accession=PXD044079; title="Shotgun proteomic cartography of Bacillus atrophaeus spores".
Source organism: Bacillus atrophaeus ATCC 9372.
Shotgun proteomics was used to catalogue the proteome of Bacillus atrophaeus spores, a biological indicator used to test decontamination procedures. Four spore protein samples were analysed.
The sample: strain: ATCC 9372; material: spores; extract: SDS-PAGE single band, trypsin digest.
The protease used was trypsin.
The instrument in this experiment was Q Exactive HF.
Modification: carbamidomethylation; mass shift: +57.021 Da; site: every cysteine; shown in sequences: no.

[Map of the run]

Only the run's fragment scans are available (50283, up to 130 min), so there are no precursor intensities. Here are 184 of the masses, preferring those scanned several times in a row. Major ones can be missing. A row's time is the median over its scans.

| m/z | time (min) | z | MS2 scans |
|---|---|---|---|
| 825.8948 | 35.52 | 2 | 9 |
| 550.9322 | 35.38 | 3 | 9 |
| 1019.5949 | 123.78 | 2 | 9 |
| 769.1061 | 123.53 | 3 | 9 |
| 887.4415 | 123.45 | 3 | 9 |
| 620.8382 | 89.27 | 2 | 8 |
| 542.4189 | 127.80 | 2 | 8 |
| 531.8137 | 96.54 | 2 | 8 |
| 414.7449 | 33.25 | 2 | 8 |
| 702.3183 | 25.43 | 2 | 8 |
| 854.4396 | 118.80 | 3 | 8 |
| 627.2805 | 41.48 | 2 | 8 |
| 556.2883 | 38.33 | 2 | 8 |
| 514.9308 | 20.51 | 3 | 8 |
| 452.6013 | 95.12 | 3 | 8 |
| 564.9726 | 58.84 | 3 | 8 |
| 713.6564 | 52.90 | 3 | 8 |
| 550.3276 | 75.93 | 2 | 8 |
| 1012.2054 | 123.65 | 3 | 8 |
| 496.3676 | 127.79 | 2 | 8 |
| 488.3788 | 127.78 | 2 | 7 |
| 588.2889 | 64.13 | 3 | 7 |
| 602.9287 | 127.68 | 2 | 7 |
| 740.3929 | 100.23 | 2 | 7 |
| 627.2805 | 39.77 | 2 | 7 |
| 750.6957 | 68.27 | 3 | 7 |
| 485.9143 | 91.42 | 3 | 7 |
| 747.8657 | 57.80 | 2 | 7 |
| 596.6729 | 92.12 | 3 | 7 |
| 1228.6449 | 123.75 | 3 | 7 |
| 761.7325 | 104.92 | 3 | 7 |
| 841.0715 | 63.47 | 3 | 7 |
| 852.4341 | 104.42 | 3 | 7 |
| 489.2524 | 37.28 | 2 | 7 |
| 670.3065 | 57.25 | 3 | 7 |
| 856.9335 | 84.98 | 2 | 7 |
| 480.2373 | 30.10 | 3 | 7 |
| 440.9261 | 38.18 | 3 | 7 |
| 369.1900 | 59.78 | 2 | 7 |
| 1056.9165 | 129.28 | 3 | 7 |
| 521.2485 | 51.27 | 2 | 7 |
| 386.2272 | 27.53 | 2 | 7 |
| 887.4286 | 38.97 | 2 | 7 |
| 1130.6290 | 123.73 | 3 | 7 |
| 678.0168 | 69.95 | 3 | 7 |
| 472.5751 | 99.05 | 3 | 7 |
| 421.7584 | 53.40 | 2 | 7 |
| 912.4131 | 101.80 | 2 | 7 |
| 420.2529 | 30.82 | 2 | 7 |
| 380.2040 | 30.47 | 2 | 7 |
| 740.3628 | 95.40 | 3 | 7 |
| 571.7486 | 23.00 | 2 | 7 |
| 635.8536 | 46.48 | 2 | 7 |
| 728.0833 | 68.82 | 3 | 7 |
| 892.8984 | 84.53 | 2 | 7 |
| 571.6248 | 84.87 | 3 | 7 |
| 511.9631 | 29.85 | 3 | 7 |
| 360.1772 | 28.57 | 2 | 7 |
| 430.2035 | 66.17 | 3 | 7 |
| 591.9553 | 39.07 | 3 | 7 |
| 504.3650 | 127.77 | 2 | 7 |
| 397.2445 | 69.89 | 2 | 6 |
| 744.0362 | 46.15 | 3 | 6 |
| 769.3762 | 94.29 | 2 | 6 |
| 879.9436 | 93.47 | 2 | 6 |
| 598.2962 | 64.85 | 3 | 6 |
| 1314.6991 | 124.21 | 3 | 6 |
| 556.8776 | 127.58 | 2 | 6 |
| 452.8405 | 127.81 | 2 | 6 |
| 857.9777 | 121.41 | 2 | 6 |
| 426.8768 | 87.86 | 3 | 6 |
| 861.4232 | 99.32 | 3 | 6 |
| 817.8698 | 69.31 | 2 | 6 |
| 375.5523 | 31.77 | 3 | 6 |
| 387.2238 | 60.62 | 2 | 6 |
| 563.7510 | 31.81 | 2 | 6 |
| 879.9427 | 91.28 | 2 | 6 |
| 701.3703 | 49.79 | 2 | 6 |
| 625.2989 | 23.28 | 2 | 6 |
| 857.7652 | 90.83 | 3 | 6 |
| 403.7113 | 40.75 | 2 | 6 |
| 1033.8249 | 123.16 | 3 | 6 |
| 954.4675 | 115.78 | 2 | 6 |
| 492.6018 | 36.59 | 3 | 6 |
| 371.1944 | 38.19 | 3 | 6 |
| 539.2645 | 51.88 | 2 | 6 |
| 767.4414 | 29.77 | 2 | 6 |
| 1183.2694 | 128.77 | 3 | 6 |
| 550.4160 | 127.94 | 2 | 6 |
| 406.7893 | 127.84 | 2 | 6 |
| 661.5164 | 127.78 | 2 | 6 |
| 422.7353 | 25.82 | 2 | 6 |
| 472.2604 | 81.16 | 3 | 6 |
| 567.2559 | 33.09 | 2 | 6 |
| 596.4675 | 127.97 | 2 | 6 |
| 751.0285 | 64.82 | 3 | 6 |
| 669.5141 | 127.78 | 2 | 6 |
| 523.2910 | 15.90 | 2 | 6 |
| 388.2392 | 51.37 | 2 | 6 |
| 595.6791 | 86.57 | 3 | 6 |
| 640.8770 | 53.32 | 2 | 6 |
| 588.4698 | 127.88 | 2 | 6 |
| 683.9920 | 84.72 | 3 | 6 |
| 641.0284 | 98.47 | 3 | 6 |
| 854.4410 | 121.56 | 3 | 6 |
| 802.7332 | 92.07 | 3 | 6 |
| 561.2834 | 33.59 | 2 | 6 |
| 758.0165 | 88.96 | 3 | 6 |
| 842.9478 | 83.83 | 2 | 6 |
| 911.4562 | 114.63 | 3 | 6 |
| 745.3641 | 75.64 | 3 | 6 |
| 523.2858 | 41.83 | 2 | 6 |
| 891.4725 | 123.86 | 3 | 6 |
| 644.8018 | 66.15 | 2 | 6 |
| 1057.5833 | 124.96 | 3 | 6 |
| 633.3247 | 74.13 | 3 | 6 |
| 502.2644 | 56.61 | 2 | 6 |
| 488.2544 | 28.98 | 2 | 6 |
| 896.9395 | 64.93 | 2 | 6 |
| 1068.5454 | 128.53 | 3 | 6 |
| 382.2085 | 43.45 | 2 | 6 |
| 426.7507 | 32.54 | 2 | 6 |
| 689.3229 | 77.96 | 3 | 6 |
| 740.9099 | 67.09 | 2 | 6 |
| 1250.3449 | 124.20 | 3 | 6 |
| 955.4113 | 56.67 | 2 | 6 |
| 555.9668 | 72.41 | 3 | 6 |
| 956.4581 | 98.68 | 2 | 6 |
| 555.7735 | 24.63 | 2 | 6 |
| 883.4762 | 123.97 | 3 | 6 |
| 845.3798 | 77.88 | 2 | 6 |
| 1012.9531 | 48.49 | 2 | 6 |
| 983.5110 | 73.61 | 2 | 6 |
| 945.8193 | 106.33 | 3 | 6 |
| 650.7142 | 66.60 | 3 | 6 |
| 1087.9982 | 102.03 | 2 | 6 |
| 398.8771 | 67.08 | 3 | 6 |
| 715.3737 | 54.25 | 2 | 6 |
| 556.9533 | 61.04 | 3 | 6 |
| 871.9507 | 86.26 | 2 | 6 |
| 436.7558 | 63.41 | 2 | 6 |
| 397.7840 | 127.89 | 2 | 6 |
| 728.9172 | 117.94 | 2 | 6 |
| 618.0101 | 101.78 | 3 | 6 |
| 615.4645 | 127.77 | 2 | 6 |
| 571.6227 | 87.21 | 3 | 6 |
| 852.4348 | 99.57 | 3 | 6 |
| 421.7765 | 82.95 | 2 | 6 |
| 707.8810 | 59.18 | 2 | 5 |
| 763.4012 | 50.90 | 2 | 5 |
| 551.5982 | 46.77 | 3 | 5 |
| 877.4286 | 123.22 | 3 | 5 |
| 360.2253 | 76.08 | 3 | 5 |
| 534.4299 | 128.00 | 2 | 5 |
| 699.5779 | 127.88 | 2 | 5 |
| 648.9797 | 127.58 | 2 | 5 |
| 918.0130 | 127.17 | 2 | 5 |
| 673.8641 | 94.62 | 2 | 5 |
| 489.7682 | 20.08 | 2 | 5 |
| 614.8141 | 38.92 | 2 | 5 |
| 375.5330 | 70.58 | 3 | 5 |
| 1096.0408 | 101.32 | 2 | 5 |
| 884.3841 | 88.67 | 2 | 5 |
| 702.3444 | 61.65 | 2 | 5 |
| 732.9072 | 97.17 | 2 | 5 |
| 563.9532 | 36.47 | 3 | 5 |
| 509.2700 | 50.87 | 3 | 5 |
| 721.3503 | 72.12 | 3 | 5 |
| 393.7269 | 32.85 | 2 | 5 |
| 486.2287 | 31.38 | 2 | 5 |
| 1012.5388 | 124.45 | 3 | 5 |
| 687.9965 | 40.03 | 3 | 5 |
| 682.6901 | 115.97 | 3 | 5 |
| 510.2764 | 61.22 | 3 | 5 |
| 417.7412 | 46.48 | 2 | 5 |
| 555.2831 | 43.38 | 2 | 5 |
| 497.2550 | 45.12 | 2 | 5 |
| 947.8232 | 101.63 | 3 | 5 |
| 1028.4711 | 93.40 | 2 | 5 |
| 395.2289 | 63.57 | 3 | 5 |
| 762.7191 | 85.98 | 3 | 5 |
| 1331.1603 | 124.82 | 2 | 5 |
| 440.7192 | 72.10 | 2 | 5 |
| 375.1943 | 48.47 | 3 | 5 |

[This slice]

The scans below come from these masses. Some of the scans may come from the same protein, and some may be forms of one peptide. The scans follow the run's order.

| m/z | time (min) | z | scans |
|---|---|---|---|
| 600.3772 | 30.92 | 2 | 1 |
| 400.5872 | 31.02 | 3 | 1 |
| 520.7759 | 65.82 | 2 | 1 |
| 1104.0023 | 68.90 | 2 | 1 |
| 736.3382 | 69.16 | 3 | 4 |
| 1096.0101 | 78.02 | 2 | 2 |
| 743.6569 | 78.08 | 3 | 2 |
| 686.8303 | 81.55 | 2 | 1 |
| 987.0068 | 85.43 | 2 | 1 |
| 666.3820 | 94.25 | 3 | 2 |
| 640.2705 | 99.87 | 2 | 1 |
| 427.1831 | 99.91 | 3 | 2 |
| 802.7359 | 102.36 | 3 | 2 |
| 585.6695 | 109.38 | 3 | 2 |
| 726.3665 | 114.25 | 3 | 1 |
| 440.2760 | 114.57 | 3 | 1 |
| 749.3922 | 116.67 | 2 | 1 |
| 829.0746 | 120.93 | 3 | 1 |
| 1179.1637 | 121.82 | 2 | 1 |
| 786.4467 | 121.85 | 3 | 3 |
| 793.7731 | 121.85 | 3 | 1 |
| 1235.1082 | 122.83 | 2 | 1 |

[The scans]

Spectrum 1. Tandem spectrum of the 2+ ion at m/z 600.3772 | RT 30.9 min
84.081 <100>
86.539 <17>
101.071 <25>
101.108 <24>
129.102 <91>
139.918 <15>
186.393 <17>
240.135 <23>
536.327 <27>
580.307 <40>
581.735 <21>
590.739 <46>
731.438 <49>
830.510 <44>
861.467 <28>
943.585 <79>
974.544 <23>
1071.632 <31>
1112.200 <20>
Annotation: 731.438 (y6), 830.510 (y7), 943.585 (y8), 1071.632 (y9), 536.327 (y9(2+)), 129.102 (y1-18), 240.135 (b2-17), 101.108 (a1), 84.081 (immonium K-17), 101.071 (immonium Q)
Rank 1: KQLVSVIERK (confidence 90%)

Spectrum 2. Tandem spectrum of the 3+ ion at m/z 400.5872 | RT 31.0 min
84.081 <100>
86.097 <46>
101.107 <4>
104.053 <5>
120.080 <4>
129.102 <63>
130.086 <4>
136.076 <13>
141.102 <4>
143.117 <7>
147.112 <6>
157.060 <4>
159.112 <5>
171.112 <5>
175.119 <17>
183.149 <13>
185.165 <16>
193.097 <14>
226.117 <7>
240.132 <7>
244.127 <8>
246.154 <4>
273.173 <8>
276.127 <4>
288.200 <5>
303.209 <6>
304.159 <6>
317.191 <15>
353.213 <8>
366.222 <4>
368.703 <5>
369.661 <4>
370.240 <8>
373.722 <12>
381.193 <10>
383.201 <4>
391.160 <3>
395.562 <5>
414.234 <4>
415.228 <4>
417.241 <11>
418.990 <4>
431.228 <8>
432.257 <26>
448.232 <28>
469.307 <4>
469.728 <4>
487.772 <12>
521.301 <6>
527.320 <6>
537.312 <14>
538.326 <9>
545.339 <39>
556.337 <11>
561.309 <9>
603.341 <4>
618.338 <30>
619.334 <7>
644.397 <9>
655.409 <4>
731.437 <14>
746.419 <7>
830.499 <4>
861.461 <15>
Annotation: 147.112 (y1), 303.209 (y2), 432.257 (y3), 545.339 (y4), 273.173 (y4(2+)), 644.397 (y5), 731.437 (y6), 366.222 (y6(2+)), 830.499 (y7), 370.240 (b3), 469.307 (b4), 556.337 (b5), 655.409 (b6), 527.320 (b9(2+)), 129.102 (y1-18), 130.086 (y1-17), 415.228 (y3-17), 240.132 (b2-17), 120.080 (b2-18(2+)), 353.213 (b3-17), 538.326 (b5-18), 101.107 (a1), 84.081 (immonium K-17), 86.097 (immonium L/I)
Rank 1: KQLVSVIERK (confidence 99%)

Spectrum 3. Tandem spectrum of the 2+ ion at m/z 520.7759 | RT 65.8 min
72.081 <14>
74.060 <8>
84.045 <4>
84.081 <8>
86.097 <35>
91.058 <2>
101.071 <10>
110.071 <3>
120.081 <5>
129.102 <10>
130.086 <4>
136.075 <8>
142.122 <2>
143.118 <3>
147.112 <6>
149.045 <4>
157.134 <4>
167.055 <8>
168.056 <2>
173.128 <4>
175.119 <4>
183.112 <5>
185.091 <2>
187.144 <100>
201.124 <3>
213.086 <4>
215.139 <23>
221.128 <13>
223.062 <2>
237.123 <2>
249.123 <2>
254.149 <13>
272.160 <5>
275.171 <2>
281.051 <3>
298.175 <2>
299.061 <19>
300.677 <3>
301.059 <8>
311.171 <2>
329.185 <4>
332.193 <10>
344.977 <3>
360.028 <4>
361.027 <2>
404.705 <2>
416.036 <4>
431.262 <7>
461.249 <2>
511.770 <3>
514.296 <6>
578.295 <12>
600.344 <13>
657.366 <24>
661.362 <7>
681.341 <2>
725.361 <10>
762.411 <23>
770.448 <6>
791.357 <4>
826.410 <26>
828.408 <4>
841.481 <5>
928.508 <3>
Annotation: 147.112 (y1), 275.171 (y3), 332.193 (y4), 431.262 (y5), 578.295 (y6), 725.361 (y7), 826.410 (y8), 215.139 (b2), 129.102 (y1-18), 130.086 (y1-17), 201.124 (y2-17), 514.296 (y6-64), 661.362 (y7-64), 762.411 (y8-64), 404.705 (y8-18(2+)), 461.249 (y9-18(2+)), 298.175 (b3-18), 74.060 (a1), 187.144 (a2), 511.770 (prec-18(2+)), 221.128 (TF-28 internal), 249.123 (TF internal), 72.081 (immonium V), 84.081 (immonium K-17), 86.097 (immonium L/I), 120.081 (immonium F)
Rank 1: TLTFM[+15.9949]VGGAK (confidence 99%)
Apparently also in the isolation window: LSALGPGGLTR, 2+, precursor 521.31. Ions: 175.119 (y1), 272.160 (b3), 600.344 (y6), 657.366 (y7), 770.448 (y8), 841.481 (y9)

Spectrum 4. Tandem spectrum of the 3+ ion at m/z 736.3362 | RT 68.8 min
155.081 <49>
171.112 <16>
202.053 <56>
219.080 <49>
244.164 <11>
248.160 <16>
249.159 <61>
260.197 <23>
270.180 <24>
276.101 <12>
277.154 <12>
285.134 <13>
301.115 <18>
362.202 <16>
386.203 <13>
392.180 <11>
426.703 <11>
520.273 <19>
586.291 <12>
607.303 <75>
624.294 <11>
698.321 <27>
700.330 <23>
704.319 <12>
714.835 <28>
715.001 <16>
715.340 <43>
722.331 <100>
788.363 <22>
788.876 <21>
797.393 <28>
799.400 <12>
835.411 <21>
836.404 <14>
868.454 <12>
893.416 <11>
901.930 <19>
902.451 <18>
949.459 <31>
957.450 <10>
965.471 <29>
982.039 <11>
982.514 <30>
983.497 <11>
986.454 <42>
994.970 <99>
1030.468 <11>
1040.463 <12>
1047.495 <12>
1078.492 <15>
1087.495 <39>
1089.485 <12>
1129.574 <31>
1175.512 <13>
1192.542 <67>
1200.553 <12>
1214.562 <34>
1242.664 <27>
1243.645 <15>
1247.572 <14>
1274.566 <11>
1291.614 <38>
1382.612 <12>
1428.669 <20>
Annotation: 248.160 (y2), 362.202 (y3), 520.273 (y5), 607.303 (y6), 722.331 (y7), 835.411 (y8), 949.459 (y9), 1078.492 (y10), 1192.542 (y11), 1291.614 (y12), 1428.669 (y13), 714.835 (y13(2+)), 788.363 (y14(2+)), 901.930 (y16(2+)), 994.970 (y18(2+)), 219.080 (b2), 276.101 (b3), 704.319 (y7-18), 1175.512 (y11-17), 1274.566 (y12-17), 836.404 (y15-17(2+)), 893.416 (y16-17(2+)), 957.450 (y17-18(2+)), 986.454 (y18-17(2+)), 155.081 (b2-64), 715.340 (b7-64), 715.001 (prec-64(3+)), 285.134 (FH internal), 301.115 (GEN internal)
Rank 1: AM[+15.9949]GENIFHVNENIDSGTNTK (confidence 99%)

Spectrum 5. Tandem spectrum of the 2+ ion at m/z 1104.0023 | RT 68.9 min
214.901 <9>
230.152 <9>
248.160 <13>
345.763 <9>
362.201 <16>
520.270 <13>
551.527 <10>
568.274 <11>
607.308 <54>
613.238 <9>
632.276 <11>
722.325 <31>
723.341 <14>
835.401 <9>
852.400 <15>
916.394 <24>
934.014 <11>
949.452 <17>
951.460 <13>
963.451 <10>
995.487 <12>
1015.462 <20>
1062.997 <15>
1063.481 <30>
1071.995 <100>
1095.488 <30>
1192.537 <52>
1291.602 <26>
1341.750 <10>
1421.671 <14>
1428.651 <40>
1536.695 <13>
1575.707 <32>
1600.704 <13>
Same neutral mass as scan 4, at another charge and at about the same time. Shared peaks include that scan's y5, y6, y7, y8, y9, y11, y12 and y13.
Annotation: 248.160 (y2), 362.201 (y3), 520.270 (y5), 607.308 (y6), 722.325 (y7), 835.401 (y8), 949.452 (y9), 1192.537 (y11), 1291.602 (y12), 1428.651 (y13), 1575.707 (y14), 632.276 (b6), 916.394 (b8), 1015.462 (b9), 1600.704 (b14), 230.152 (y2-18), 852.400 (b8-64), 951.460 (b9-64), 1421.671 (b13-64), 1536.695 (b14-64), 1071.995 (prec-64(2+)), 1095.488 (prec-17(2+))
Rank 1: AM[+15.9949]GENIFHVNENIDSGTNTK (confidence 99%)

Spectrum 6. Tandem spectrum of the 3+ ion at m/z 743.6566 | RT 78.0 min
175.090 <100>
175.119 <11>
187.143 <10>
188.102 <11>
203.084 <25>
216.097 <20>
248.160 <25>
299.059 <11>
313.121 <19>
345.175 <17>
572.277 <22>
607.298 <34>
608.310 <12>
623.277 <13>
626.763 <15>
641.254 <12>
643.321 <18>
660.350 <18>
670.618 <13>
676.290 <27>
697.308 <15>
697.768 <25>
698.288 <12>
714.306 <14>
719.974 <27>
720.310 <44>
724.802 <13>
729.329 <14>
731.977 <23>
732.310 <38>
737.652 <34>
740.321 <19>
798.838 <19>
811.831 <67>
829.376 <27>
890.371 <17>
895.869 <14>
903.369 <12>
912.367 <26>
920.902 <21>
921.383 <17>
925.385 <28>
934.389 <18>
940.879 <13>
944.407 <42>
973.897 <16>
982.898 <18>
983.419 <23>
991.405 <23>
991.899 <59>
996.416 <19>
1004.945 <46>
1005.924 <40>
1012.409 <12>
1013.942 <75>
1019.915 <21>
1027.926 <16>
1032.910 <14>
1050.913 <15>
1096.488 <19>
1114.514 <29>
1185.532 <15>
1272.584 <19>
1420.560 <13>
Annotation: no ion series assigned
Rank 1: no peptide assigned

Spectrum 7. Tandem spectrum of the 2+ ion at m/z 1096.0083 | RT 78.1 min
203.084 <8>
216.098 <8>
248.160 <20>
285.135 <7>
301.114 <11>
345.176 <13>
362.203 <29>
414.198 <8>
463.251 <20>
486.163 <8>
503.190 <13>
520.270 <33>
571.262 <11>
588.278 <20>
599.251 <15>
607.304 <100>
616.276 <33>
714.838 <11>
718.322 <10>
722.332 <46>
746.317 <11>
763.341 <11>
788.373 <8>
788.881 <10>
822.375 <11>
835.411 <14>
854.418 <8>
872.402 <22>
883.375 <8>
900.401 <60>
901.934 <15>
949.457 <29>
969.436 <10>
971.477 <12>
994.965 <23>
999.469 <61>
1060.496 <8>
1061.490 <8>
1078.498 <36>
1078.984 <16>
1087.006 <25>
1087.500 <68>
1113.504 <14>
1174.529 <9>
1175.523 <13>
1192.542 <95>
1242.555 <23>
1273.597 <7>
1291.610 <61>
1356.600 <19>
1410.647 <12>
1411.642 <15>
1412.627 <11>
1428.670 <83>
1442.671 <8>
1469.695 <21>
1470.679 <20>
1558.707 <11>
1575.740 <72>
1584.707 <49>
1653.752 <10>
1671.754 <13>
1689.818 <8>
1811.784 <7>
Relative to scan 4, the neutral mass is about 15.98 Da lighter. Shared peaks include scan 4's y10, y11, y12, y13, y13(2+), y14(2+), y16(2+) and y18(2+).
Annotation: 248.160 (y2), 362.203 (y3), 463.251 (y4), 520.270 (y5), 607.304 (y6), 722.332 (y7), 835.411 (y8), 949.457 (y9), 1078.498 (y10), 1192.542 (y11), 1291.610 (y12), 1428.670 (y13), 714.838 (y13(2+)), 1575.740 (y14), 788.373 (y14(2+)), 901.934 (y16(2+)), 994.965 (y18(2+)), 1060.496 (y19(2+)), 203.084 (b2), 503.190 (b5), 616.276 (b6), 763.341 (b7), 900.401 (b8), 999.469 (b9), 1113.504 (b10), 1242.555 (b11), 1356.600 (b12), 1469.695 (b13), 1584.707 (b14), 1671.754 (b15), 345.176 (y3-17), 1174.529 (y11-18), 1175.523 (y11-17), 1273.597 (y12-18), 1410.647 (y13-18), 1411.642 (y13-17), 1558.707 (y14-17), 486.163 (b5-17), 599.251 (b6-17), 746.317 (b7-17), 883.375 (b8-17), 1811.784 (b17-18), 588.278 (a6), 872.402 (a8), 971.477 (a9), 1087.006 (prec-18(2+)), 1087.500 (prec-17(2+)), 216.098 (TN internal), 285.135 (FH internal), 301.114 (GEN internal), 414.198 (GENI internal), 788.881 (y14(2+) iso1)
Rank 1: AMGENIFHVNENIDSGTNTK (confidence 99%)

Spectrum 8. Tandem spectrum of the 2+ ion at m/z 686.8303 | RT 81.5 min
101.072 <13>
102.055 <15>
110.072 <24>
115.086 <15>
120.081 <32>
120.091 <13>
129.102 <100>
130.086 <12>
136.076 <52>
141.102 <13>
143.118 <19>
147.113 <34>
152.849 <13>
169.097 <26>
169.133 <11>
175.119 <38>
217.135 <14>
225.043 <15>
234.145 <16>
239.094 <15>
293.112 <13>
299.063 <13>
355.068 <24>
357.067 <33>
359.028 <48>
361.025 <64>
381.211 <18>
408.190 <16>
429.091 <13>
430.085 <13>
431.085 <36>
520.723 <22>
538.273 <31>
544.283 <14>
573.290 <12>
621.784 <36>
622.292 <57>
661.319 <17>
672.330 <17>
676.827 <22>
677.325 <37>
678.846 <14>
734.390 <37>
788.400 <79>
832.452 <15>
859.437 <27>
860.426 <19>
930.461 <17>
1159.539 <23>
Annotation: 147.113 (y1), 234.145 (y2), 381.211 (y3), 544.283 (y4), 788.400 (y6), 859.437 (y7), 930.461 (y8), 1159.539 (y10), 129.102 (y1-18), 130.086 (y1-17), 408.190 (PFY internal), 120.081 (immonium F), 136.076 (immonium Y)
Rank 1: VNDNAAPFYFSK (confidence 99%)

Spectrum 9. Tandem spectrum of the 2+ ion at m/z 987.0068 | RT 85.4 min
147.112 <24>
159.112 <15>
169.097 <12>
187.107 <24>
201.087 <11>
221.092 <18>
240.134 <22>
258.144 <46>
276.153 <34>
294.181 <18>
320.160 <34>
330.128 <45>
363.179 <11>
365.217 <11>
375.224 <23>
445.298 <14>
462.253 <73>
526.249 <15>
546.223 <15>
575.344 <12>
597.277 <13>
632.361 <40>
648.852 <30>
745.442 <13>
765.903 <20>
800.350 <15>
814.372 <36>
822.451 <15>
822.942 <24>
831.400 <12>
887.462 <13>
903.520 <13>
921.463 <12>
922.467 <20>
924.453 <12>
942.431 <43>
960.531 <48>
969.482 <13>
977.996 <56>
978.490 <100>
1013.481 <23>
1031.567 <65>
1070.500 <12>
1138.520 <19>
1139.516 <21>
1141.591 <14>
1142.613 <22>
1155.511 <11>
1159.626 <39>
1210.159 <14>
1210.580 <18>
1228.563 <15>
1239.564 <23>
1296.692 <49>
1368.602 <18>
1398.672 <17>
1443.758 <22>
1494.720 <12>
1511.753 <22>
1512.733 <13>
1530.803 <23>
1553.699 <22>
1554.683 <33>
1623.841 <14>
Annotation: 147.112 (y1), 276.153 (y2), 375.224 (y3), 462.253 (y4), 575.344 (y5), 632.361 (y6), 745.442 (y7), 903.520 (y9), 960.531 (y10), 1031.567 (y11), 1159.626 (y12), 1296.692 (y13), 648.852 (y13(2+)), 1443.758 (y14), 1530.803 (y15), 765.903 (y15(2+)), 822.451 (y16(2+)), 922.467 (y18(2+)), 201.087 (b2), 330.128 (b3), 814.372 (b7), 942.431 (b8), 1013.481 (b9), 1070.500 (b10), 1228.563 (b12), 1398.672 (b14), 1511.753 (b15), 258.144 (y2-18), 1142.613 (y12-17), 1494.720 (b15-17), 977.996 (prec-18(2+)), 978.490 (prec-17(2+)), 159.112 (SV-28 internal), 169.097 (SV-18 internal), 187.107 (SV internal)
Rank 1: EAEISFHQAGGTIGISVEK (confidence 99%)

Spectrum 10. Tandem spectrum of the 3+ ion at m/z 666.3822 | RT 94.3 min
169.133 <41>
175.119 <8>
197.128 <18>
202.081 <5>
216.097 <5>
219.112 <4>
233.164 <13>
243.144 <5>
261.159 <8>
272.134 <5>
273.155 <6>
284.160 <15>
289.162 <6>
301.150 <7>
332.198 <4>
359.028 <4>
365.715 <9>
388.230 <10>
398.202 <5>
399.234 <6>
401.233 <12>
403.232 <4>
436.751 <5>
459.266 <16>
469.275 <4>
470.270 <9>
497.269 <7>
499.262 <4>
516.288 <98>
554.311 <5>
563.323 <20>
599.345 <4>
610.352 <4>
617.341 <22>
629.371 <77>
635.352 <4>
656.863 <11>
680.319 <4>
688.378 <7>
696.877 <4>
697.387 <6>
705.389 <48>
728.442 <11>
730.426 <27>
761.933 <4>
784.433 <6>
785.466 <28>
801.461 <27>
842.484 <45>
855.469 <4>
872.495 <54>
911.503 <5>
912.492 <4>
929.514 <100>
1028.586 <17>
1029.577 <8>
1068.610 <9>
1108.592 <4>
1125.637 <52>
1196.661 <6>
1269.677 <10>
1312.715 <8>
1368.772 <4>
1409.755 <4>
Annotation: 175.119 (y1), 289.162 (y2), 388.230 (y3), 459.266 (y4), 516.288 (y5), 629.371 (y6), 728.442 (y7), 785.466 (y8), 842.484 (y9), 929.514 (y10), 1028.586 (y11), 1125.637 (y12), 563.323 (y12(2+)), 1196.661 (y13), 243.144 (b2), 399.234 (b4), 470.270 (b5), 617.341 (b6), 730.426 (b7), 365.715 (b7(2+)), 801.461 (b8), 401.233 (b8(2+)), 872.495 (b9), 436.751 (b9(2+)), 1068.610 (b11), 635.352 (b14(2+)), 1368.772 (b15), 272.134 (y2-17), 499.262 (y5-17), 911.503 (y10-18), 912.492 (y10-17), 554.311 (y12-18(2+)), 784.433 (b8-17), 855.469 (b9-17), 169.133 (PV-28 internal), 197.128 (PV internal), 202.081 (SGG internal), 219.112 (AF internal), 233.164 (FL-28 internal), 261.159 (FL internal), 284.160 (PVS internal), 301.150 (VSGG internal), 332.198 (AFL internal), 398.202 (PVSGG internal), 403.232 (AFLA internal), 497.269 (PVSGGV internal)
Rank 1: NKGVAFLAAPVSGGVIGAVNR (confidence 99%)

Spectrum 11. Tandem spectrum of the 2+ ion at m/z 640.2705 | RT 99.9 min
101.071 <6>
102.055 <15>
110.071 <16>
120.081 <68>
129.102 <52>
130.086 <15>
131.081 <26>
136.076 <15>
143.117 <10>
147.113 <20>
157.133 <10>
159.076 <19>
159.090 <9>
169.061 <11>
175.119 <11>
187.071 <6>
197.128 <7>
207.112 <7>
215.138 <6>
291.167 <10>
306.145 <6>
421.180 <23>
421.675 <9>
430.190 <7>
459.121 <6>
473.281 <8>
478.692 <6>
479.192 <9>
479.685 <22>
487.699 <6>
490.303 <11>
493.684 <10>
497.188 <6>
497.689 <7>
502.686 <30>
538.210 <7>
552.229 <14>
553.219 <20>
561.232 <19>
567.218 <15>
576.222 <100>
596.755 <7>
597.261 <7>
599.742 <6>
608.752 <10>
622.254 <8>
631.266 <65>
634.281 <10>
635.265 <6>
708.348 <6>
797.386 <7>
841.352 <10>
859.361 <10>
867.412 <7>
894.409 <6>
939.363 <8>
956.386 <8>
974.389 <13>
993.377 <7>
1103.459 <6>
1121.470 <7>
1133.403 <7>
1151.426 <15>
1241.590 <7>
Annotation: 147.113 (y1), 490.303 (y4), 859.361 (y7), 430.190 (y7(2+)), 974.389 (y8), 487.699 (y8(2+)), 1121.470 (y9), 561.232 (y9(2+)), 596.755 (y10(2+)), 159.076 (b2), 306.145 (b3), 421.180 (b4), 129.102 (y1-18), 130.086 (y1-17), 473.281 (y4-17), 841.352 (y7-18), 421.675 (y7-17(2+)), 956.386 (y8-18), 478.692 (y8-18(2+)), 479.192 (y8-17(2+)), 1103.459 (y9-18), 552.229 (y9-18(2+)), 131.081 (a2), 631.266 (prec-18(2+)), 197.128 (PV internal), 120.081 (immonium F), 597.261 (y10(2+) iso1)
Rank 1: SAFDEAMPVFK with a calcium ion in place of two protons (+37.947 Da) (unlocalised) (confidence 90%)

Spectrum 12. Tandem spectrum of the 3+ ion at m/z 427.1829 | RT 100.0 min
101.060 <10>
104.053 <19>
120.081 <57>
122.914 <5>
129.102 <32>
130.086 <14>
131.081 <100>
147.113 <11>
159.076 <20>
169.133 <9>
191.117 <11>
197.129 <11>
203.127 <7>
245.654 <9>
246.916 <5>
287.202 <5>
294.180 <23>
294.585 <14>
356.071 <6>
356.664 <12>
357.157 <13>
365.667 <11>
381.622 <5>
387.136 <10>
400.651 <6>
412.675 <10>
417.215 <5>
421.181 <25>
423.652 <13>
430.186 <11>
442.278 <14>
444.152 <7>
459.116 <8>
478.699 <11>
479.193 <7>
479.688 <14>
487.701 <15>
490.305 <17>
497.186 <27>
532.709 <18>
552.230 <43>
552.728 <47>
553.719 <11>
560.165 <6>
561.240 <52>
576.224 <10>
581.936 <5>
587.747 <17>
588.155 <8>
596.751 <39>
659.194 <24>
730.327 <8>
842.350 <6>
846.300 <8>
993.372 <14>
The same neutral mass as scan 11, in a different charge state and at about the same time. The peaks in common include that scan's b2, y1, y4, y7(2+), y8(2+), y9(2+) and y10(2+).
Annotation: 147.113 (y1), 294.180 (y2), 197.129 (y3(2+)), 490.305 (y4), 245.654 (y4(2+)), 430.186 (y7(2+)), 487.701 (y8(2+)), 561.240 (y9(2+)), 596.751 (y10(2+)), 159.076 (b2), 588.155 (b5), 659.194 (b6), 129.102 (y1-18), 130.086 (y1-17), 842.350 (y7-17), 478.699 (y8-18(2+)), 479.193 (y8-17(2+)), 552.230 (y9-18(2+)), 552.728 (y9-17(2+)), 587.747 (y10-18(2+)), 131.081 (a2), 560.165 (a5), 421.181 (prec-18(3+)), 104.053 (immonium M), 120.081 (immonium F)
Rank 1: SAFDEAMPVFK with a calcium ion in place of two protons (+37.947 Da) (unlocalised) (confidence 90%)

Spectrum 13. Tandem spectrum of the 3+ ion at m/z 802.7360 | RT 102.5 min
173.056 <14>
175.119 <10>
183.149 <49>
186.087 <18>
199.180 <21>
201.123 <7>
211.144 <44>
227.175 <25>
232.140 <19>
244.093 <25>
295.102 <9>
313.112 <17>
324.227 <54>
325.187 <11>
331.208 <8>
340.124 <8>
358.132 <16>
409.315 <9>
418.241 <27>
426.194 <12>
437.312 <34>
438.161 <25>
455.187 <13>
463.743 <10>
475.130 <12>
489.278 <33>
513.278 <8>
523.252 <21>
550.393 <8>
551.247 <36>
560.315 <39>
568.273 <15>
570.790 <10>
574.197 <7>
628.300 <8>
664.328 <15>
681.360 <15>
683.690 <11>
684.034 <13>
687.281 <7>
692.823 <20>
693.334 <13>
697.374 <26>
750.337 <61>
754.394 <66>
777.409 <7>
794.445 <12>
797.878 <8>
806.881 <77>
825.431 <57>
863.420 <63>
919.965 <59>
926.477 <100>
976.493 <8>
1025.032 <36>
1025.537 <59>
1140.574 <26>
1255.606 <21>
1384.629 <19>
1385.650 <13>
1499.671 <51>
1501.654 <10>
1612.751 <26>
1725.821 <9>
Annotation: 175.119 (y1), 232.140 (y2), 331.208 (y3), 418.241 (y4), 489.278 (y5), 560.315 (y6), 697.374 (y7), 754.394 (y8), 825.431 (y9), 926.477 (y10), 463.743 (y10(2+)), 1025.537 (y11), 513.278 (y11(2+)), 1140.574 (y12), 570.790 (y12(2+)), 1255.606 (y13), 628.300 (y13(2+)), 1384.629 (y14), 692.823 (y14(2+)), 1499.671 (y15), 750.337 (y15(2+)), 1612.751 (y16), 806.881 (y16(2+)), 1725.821 (y17), 863.420 (y17(2+)), 919.965 (y18(2+)), 976.493 (y19(2+)), 1025.032 (y20(2+)), 173.056 (b2), 244.093 (b3), 358.132 (b4), 455.187 (b5), 568.273 (b6), 681.360 (b7), 794.445 (b8), 797.878 (y16-18(2+)), 340.124 (b4-18), 438.161 (b5-17), 551.247 (b6-17), 664.328 (b7-17), 777.409 (b8-17), 183.149 (PI-28 internal), 186.087 (AN internal), 199.180 (IL-28 internal), 201.123 (VT internal), 211.144 (PI internal), 227.175 (IL internal), 324.227 (PIL internal), 325.187 (NPI internal), 437.312 (PILL internal), 475.130 (DEDD internal), 550.393 (PILLI internal)
Rank 1: GDANPILLIDEDDVTAGHAASVGR (confidence 99%)

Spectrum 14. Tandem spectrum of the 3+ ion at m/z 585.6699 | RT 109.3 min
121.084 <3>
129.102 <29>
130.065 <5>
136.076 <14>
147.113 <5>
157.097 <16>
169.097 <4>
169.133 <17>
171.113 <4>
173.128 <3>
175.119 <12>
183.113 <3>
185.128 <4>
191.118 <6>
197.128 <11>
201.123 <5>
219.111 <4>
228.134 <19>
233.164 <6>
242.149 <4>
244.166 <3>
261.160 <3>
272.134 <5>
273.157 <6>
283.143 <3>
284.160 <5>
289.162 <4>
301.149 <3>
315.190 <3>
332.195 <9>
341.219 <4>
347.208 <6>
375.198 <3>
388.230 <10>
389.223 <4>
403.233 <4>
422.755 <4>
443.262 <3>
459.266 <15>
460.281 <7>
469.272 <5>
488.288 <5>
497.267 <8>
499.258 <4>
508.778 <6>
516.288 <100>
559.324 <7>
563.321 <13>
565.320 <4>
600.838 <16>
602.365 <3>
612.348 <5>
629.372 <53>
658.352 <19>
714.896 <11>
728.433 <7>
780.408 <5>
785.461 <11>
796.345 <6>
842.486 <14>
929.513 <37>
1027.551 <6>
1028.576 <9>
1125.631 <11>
Relative to scan 10, this peptide measures about 242.14 Da lighter. The peaks in common include that scan's y6, y7, y8, y9, y10, y11, y12 and y12(2+). Shifted by that mass: scan 10's b4 to 157.097 (b2 here), b5 to 228.134 (b3 here), b6 to 375.198 (b4 here), b7 to 488.288 (b5 here), b8 to 559.324 (b6 here).
Annotation: 175.119 (y1), 289.162 (y2), 388.230 (y3), 459.266 (y4), 516.288 (y5), 629.372 (y6), 315.190 (y6(2+)), 728.433 (y7), 785.461 (y8), 842.486 (y9), 929.513 (y10), 1028.576 (y11), 1125.631 (y12), 563.321 (y12(2+)), 157.097 (b2), 228.134 (b3), 375.198 (b4), 488.288 (b5), 559.324 (b6), 1027.551 (b12), 272.134 (y2-17), 499.258 (y5-17), 612.348 (b7-18), 129.102 (a2), 347.208 (a4), 169.097 (AP internal), 169.133 (PV-28 internal), 171.113 (VA internal), 185.128 (LA internal), 191.118 (AF-28 internal), 197.128 (PV internal), 219.111 (AF internal), 233.164 (FL-28 internal), 242.149 (IGA internal), 261.160 (FL internal), 284.160 (PVS internal), 301.149 (VSGG internal), 332.195 (AFL internal), 341.219 (VIGA internal), 403.233 (AFLA internal)
Rank 1: GVAFLAAPVSGGVIGAVNR (confidence 99%)

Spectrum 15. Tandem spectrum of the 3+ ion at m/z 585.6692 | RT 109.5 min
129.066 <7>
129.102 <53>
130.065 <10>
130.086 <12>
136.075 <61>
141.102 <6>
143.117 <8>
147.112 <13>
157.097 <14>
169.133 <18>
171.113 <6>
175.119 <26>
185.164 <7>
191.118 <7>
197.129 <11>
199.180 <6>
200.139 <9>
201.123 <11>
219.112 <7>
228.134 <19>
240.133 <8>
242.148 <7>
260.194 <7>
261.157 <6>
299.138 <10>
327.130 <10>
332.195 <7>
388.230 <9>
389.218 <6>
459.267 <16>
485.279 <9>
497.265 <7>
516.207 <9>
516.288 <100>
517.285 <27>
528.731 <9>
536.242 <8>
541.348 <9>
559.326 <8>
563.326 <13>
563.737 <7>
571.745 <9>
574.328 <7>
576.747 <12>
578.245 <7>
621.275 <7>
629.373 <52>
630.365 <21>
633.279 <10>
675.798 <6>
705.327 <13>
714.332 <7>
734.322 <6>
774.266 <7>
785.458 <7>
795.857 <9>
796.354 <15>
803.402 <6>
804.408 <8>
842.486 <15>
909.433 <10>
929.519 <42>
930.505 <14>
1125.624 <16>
The same precursor as scan 14 and at about the same time. Shared peaks include scan 14's y4, y5, y6, y8, y9, y10, y12 and y12(2+).
Annotation: 175.119 (y1), 388.230 (y3), 459.267 (y4), 516.288 (y5), 629.373 (y6), 785.458 (y8), 842.486 (y9), 929.519 (y10), 1125.624 (y12), 563.326 (y12(2+)), 157.097 (b2), 228.134 (b3), 559.326 (b6), 630.365 (b7), 129.102 (a2), 200.139 (a3), 129.066 (GA internal), 143.117 (VA-28 internal), 169.133 (PV-28 internal), 171.113 (VA internal), 191.118 (AF-28 internal), 197.129 (PV internal), 219.112 (AF internal), 240.133 (AAP internal), 242.148 (IGA internal), 261.157 (FL internal), 332.195 (AFL internal)
Rank 1: GVAFLAAPVSGGVIGAVNR (confidence 99%)

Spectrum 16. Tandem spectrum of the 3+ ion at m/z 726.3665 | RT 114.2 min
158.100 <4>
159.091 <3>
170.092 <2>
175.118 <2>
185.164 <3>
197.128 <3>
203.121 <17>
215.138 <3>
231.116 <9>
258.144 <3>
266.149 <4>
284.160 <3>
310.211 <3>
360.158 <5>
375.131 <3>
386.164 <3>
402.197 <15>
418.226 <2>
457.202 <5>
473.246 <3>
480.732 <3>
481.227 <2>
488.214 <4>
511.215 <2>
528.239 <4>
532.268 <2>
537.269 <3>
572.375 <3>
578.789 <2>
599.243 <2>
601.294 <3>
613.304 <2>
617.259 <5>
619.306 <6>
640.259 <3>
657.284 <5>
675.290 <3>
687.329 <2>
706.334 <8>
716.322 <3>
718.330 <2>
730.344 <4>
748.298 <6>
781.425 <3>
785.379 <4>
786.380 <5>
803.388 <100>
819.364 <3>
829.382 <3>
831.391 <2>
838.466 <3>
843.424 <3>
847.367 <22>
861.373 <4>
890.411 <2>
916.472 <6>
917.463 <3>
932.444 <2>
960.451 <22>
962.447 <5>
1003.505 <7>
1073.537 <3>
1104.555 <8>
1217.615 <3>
Annotation: 418.226 (y4), 532.268 (y5), 619.306 (y6), 706.334 (y7), 803.388 (y8), 402.197 (y8(2+)), 916.472 (y9), 1003.505 (y10), 1104.555 (y11), 231.116 (b2), 360.158 (b3), 473.246 (b4), 748.298 (b6), 847.367 (b7), 960.451 (b8), 1073.537 (b9), 258.144 (y2-18), 601.294 (y6-18), 785.379 (y8-18), 203.121 (a2), 197.128 (LT-18 internal), 215.138 (LT internal), 375.131 (CDV internal), 386.164 (PSSN internal), 457.202 (PSSNA internal), 488.214 (LCDV internal), 528.239 (PSSNAA internal)
Rank 1: MVELCDVILTSLPSSNAAEK (confidence 99%)

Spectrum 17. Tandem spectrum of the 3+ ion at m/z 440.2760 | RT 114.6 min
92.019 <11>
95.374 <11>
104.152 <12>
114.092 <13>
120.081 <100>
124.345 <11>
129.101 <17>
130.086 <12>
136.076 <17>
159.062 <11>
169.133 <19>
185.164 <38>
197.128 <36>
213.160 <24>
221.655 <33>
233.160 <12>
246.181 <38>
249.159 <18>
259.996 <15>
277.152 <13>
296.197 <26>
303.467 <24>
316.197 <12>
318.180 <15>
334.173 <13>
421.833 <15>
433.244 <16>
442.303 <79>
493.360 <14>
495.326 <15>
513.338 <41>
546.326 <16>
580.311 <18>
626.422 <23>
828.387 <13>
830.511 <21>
Annotation: 246.181 (y2), 442.303 (y4), 221.655 (y4(2+)), 513.338 (y5), 626.422 (y6), 830.511 (y8), 213.160 (b2), 546.326 (b5), 129.101 (y1-18), 130.086 (y1-17), 185.164 (a2), 169.133 (PV-28 internal), 197.128 (PV internal), 249.159 (IY-28 internal), 277.152 (IY internal), 296.197 (PVV internal), 318.180 (GFL internal), 334.173 (IYG internal), 433.244 (VIYG internal), 120.081 (immonium F), 136.076 (immonium Y)
Rank 1: LVIYGFLAPVVK (confidence 99%)

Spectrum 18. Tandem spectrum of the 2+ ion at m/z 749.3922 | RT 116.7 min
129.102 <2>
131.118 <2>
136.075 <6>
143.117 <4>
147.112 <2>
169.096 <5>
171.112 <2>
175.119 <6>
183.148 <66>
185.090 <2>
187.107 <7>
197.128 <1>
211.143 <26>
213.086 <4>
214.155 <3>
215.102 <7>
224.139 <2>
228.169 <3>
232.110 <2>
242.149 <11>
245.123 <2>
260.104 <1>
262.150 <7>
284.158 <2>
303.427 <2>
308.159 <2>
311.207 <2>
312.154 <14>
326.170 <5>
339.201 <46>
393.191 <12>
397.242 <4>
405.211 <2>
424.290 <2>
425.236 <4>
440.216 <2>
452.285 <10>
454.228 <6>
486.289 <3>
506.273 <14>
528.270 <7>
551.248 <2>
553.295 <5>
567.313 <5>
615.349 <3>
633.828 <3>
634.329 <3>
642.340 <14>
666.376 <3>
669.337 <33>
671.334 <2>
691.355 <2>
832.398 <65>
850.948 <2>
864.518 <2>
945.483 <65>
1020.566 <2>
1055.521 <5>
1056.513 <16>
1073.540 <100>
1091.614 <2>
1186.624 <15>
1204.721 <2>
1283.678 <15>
Annotation: 175.119 (y1), 262.150 (y2), 393.191 (y3), 506.273 (y4), 669.337 (y5), 832.398 (y6), 945.483 (y7), 1073.540 (y8), 1186.624 (y9), 1283.678 (y10), 642.340 (y10(2+)), 215.102 (b2), 312.154 (b3), 425.236 (b4), 553.295 (b5), 666.376 (b6), 245.123 (y2-17), 1055.521 (y8-18), 1056.513 (y8-17), 528.270 (y8-18(2+)), 633.828 (y10-17(2+)), 187.107 (a2), 284.158 (a3), 397.242 (a4), 183.148 (PI-28 internal), 185.090 (DP-28 internal), 211.143 (PI internal), 213.086 (DP internal), 214.155 (IQ-28 internal), 242.149 (IQ internal), 326.170 (DPI internal), 339.201 (PIQ internal), 405.211 (QLY internal), 440.216 (LYY internal), 452.285 (PIQL internal), 454.228 (DPIQ internal), 615.349 (PIQLY internal), 136.075 (immonium Y), 634.329 (y10-17(2+) iso1)
Rank 1: VDPIQLYYLMSR (confidence 99%)

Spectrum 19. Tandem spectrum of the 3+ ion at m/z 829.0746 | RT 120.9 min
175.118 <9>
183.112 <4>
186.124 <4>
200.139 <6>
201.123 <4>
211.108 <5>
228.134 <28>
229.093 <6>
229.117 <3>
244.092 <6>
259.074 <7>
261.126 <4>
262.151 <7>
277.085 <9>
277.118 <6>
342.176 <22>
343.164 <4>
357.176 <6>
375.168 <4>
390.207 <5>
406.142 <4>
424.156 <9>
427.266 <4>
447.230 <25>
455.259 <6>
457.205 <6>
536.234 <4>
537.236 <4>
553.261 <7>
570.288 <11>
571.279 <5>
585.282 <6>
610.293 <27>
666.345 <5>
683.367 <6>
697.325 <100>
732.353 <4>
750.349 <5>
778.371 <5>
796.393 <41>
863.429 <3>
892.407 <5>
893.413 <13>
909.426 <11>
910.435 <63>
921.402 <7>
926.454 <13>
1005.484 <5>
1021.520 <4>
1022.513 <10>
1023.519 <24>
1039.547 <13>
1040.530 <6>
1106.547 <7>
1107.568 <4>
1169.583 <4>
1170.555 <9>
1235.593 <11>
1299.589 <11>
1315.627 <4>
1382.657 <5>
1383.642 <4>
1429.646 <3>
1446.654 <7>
Annotation: 175.118 (y1), 262.151 (y2), 390.207 (y3), 447.230 (y4), 610.293 (y5), 697.325 (y6), 796.393 (y7), 910.435 (y8), 1023.519 (y9), 1170.555 (y10), 1299.589 (y11), 1446.654 (y12), 228.134 (b2), 342.176 (b3), 455.259 (b4), 570.288 (b5), 683.367 (b6), 926.454 (b8), 1039.547 (b9), 893.413 (y8-17), 1235.593 (y11-64), 1382.657 (y12-64), 1429.646 (y12-17), 211.108 (b2-17), 553.261 (b5-17), 666.345 (b6-17), 909.426 (b8-17), 1021.520 (b9-18), 1022.513 (b9-17), 1169.583 (b10-17), 200.139 (a2), 427.266 (a4), 201.123 (LD-28 internal), 229.093 (NN internal), 229.117 (LD internal), 244.092 (DQ internal), 259.074 (EM[+15.9949]-18 internal), 261.126 (M[+15.9949]L internal), 277.085 (EM[+15.9949] internal), 277.118 (FE internal), 357.176 (LDQ internal), 375.168 (M[+15.9949]LN internal), 457.205 (NNLD internal), 537.236 (LFEM[+15.9949] internal)
Rank 1: INNLDLDQLFEM[+15.9949]LNVSYGQSR (confidence 99%)

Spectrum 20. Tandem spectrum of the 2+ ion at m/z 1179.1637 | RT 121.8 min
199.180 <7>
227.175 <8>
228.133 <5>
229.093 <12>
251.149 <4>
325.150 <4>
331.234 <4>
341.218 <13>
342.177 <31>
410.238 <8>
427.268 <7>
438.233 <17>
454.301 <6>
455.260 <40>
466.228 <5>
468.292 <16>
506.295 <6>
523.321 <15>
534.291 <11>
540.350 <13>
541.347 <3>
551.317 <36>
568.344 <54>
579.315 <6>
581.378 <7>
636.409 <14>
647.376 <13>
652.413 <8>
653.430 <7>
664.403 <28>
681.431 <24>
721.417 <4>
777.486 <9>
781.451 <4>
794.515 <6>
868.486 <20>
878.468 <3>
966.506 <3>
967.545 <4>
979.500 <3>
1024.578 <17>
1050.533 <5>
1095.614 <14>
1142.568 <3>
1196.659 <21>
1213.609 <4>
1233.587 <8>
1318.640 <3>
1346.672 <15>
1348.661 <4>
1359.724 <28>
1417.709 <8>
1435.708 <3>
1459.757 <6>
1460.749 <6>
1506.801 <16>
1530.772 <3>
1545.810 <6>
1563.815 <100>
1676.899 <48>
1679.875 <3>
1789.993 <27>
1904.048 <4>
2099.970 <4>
Annotation: 331.234 (y3), 468.292 (y4), 581.378 (y5), 652.413 (y6), 781.451 (y7), 868.486 (y8), 1024.578 (y10), 1095.614 (y11), 1196.659 (y12), 1359.724 (y13), 1506.801 (y14), 1563.815 (y15), 1676.899 (y16), 1789.993 (y17), 227.175 (b2), 341.218 (b3), 455.260 (b4), 568.344 (b5), 681.431 (b6), 794.515 (b7), 1545.810 (y15-18), 438.233 (b4-17), 551.317 (b5-17), 664.403 (b6-17), 777.486 (b7-17), 199.180 (a2), 427.268 (a4), 540.350 (a5), 653.430 (a6), 228.133 (IN internal), 229.093 (NN internal), 251.149 (LH internal), 342.177 (INN internal), 454.301 (NLLI internal)
Rank 1: LINNLLIGFYTAGVSEALHLAK (confidence 99%)

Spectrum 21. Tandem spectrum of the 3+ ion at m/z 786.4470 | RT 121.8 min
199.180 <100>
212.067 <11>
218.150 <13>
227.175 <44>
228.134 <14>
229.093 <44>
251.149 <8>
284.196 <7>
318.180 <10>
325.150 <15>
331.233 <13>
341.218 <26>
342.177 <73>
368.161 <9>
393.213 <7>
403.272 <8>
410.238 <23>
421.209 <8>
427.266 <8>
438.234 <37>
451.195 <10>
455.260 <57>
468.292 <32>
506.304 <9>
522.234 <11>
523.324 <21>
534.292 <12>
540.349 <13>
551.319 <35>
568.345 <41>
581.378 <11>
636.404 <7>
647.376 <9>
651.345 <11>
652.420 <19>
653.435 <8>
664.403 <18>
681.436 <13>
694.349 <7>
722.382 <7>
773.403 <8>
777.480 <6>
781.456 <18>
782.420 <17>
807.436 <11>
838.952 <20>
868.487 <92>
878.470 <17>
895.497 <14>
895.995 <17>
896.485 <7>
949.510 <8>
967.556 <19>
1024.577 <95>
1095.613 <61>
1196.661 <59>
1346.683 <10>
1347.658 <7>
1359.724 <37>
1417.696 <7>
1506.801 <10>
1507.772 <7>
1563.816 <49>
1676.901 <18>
The same neutral mass as scan 20, in a different charge state and at about the same time. The peaks in common include scan 20's y8, y10, y11, y12, y13, y14, y15 and y16.
Annotation: 218.150 (y2), 331.233 (y3), 468.292 (y4), 581.378 (y5), 652.420 (y6), 781.456 (y7), 868.487 (y8), 967.556 (y9), 1024.577 (y10), 1095.613 (y11), 1196.661 (y12), 1359.724 (y13), 1506.801 (y14), 1563.816 (y15), 1676.901 (y16), 838.952 (y16(2+)), 895.497 (y17(2+)), 227.175 (b2), 341.218 (b3), 455.260 (b4), 568.345 (b5), 681.436 (b6), 773.403 (y15-18(2+)), 438.234 (b4-17), 551.319 (b5-17), 664.403 (b6-17), 777.480 (b7-17), 199.180 (a2), 427.266 (a4), 540.349 (a5), 653.435 (a6), 228.134 (IN internal), 229.093 (NN internal), 251.149 (LH internal), 284.196 (LIG internal), 318.180 (IGF internal), 342.177 (INN internal), 368.161 (GFY internal), 895.995 (y17(2+) iso1)
Rank 1: LINNLLIGFYTAGVSEALHLAK (confidence 99%)

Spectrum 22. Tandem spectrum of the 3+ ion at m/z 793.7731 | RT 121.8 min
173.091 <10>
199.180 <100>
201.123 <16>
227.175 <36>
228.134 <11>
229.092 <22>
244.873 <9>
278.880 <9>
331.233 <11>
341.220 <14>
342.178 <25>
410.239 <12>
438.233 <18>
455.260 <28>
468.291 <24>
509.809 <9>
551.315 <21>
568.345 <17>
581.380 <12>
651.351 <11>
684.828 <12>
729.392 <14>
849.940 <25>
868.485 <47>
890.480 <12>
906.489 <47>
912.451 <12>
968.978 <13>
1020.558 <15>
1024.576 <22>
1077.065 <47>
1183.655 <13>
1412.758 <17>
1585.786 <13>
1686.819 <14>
Annotation: no ion series assigned
Rank 1: no peptide assigned

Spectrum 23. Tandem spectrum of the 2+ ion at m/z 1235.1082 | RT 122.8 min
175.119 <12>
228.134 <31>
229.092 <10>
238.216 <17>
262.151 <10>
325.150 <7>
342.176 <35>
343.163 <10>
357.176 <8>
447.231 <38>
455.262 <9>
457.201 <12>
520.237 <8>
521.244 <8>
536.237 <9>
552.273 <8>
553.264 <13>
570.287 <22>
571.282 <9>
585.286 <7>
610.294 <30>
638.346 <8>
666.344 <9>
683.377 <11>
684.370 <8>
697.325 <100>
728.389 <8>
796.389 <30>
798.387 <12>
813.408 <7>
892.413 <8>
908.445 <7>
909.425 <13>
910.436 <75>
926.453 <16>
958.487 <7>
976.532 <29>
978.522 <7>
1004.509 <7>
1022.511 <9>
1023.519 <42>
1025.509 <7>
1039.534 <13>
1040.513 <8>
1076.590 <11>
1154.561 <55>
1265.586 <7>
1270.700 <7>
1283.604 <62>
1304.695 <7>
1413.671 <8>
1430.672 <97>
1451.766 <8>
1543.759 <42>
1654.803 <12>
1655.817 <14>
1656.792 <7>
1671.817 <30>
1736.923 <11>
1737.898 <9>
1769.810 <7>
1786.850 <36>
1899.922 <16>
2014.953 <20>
Compared with scan 19, the neutral mass is about 16.00 Da lighter. Recurring here: scan 19's y1, y2, y4, y5, y6, y7, y8 and y9. Shifted by that mass: scan 19's y10 to 1154.561, y11 to 1283.604, y12 to 1430.672.
Annotation: 175.119 (y1), 262.151 (y2), 447.231 (y4), 610.294 (y5), 697.325 (y6), 796.389 (y7), 910.436 (y8), 1023.519 (y9), 1154.561 (y10), 1283.604 (y11), 1430.672 (y12), 1543.759 (y13), 1671.817 (y14), 1786.850 (y15), 1899.922 (y16), 2014.953 (y17), 228.134 (b2), 342.176 (b3), 455.262 (b4), 570.287 (b5), 683.377 (b6), 926.453 (b8), 1039.534 (b9), 1265.586 (y11-18), 1654.803 (y14-17), 1769.810 (y15-17), 325.150 (b3-17), 552.273 (b5-18), 553.264 (b5-17), 666.344 (b6-17), 908.445 (b8-18), 909.425 (b8-17), 1022.511 (b9-17), 1655.817 (b14-18), 1656.792 (b14-17), 229.092 (NN internal), 343.163 (NLD internal), 357.176 (LDQ internal), 457.201 (NNLD internal), 521.244 (LFEM internal)
Rank 1: INNLDLDQLFEMLNVSYGQSR (confidence 99%)

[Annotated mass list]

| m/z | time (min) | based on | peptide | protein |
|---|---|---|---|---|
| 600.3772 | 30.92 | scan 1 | KQLVSVIERK | FeS assembly protein SufD (A0ABM5M137) |
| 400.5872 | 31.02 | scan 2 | KQLVSVIERK | FeS assembly protein SufD (A0ABM5M137) |
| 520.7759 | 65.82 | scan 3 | TLTFM[+15.9949]VGGAK | 3-hydroxyisobutyrate dehydrogenase (A0ABM5LUM6) |
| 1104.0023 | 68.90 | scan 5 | AM[+15.9949]GENIFHVNENIDSGTNTK | 3-hydroxyisobutyrate dehydrogenase (A0ABM5LUM6) |
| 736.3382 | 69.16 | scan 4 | AM[+15.9949]GENIFHVNENIDSGTNTK | 3-hydroxyisobutyrate dehydrogenase (A0ABM5LUM6) |
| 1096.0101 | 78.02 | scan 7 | AMGENIFHVNENIDSGTNTK | 3-hydroxyisobutyrate dehydrogenase (A0ABM5LUM6) |
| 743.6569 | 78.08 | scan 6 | unknown | - |
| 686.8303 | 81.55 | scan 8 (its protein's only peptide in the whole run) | VNDNAAPFYFSK | Topological determinant of cell division (A0ABN3ZFK1) (rests on one peptide) |
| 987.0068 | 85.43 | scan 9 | EAEISFHQAGGTIGISVEK | 3-hydroxyisobutyrate dehydrogenase (A0ABM5LUM6) |
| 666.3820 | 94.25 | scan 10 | NKGVAFLAAPVSGGVIGAVNR | 3-hydroxyisobutyrate dehydrogenase (A0ABM5LUM6) |
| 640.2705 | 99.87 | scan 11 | SAFDEAMPVFK plus a calcium ion in place of two protons (+37.947 Da), site not determined | 3-hydroxyisobutyrate dehydrogenase (A0ABM5LUM6) |
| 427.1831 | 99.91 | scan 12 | SAFDEAMPVFK + a calcium ion in place of two protons (+37.947 Da) (site open) | 3-hydroxyisobutyrate dehydrogenase (A0ABM5LUM6) |
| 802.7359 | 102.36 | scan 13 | GDANPILLIDEDDVTAGHAASVGR | FeS assembly protein SufD (A0ABM5M137) |
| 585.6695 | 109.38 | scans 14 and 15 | GVAFLAAPVSGGVIGAVNR | 3-hydroxyisobutyrate dehydrogenase (A0ABM5LUM6) |
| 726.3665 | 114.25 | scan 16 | MVELCDVILTSLPSSNAAEK | 3-hydroxyisobutyrate dehydrogenase (A0ABM5LUM6) |
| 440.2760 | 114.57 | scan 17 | LVIYGFLAPVVK | FeS assembly protein SufD (A0ABM5M137) |
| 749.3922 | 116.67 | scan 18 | VDPIQLYYLMSR | FeS assembly protein SufD (A0ABM5M137) |
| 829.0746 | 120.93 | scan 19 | INNLDLDQLFEM[+15.9949]LNVSYGQSR | 3-hydroxyisobutyrate dehydrogenase (A0ABM5LUM6) |
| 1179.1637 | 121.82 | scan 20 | LINNLLIGFYTAGVSEALHLAK | 3-hydroxyisobutyrate dehydrogenase (A0ABM5LUM6) |
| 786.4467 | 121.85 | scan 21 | LINNLLIGFYTAGVSEALHLAK | 3-hydroxyisobutyrate dehydrogenase (A0ABM5LUM6) |
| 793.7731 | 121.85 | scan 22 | unknown | - |
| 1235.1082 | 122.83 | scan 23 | INNLDLDQLFEMLNVSYGQSR | 3-hydroxyisobutyrate dehydrogenase (A0ABM5LUM6) |

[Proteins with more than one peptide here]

- Scans 1, 2, 13, 17 and 18: 4 peptides of FeS assembly protein SufD (BATR1942_14265, A0ABM5M137). These scans cover residues 361-396, 406-417 and 426-435 of its 437 residues.
- Scans 3, 4, 5, 7, 9, 10, 11, 12, 14, 15, 16, 19, 20, 21 and 23: 9 peptides of 3-hydroxyisobutyrate dehydrogenase (BATR1942_02815, A0ABM5LUM6). These scans cover residues 35-73 and 111-215 of its 294 residues.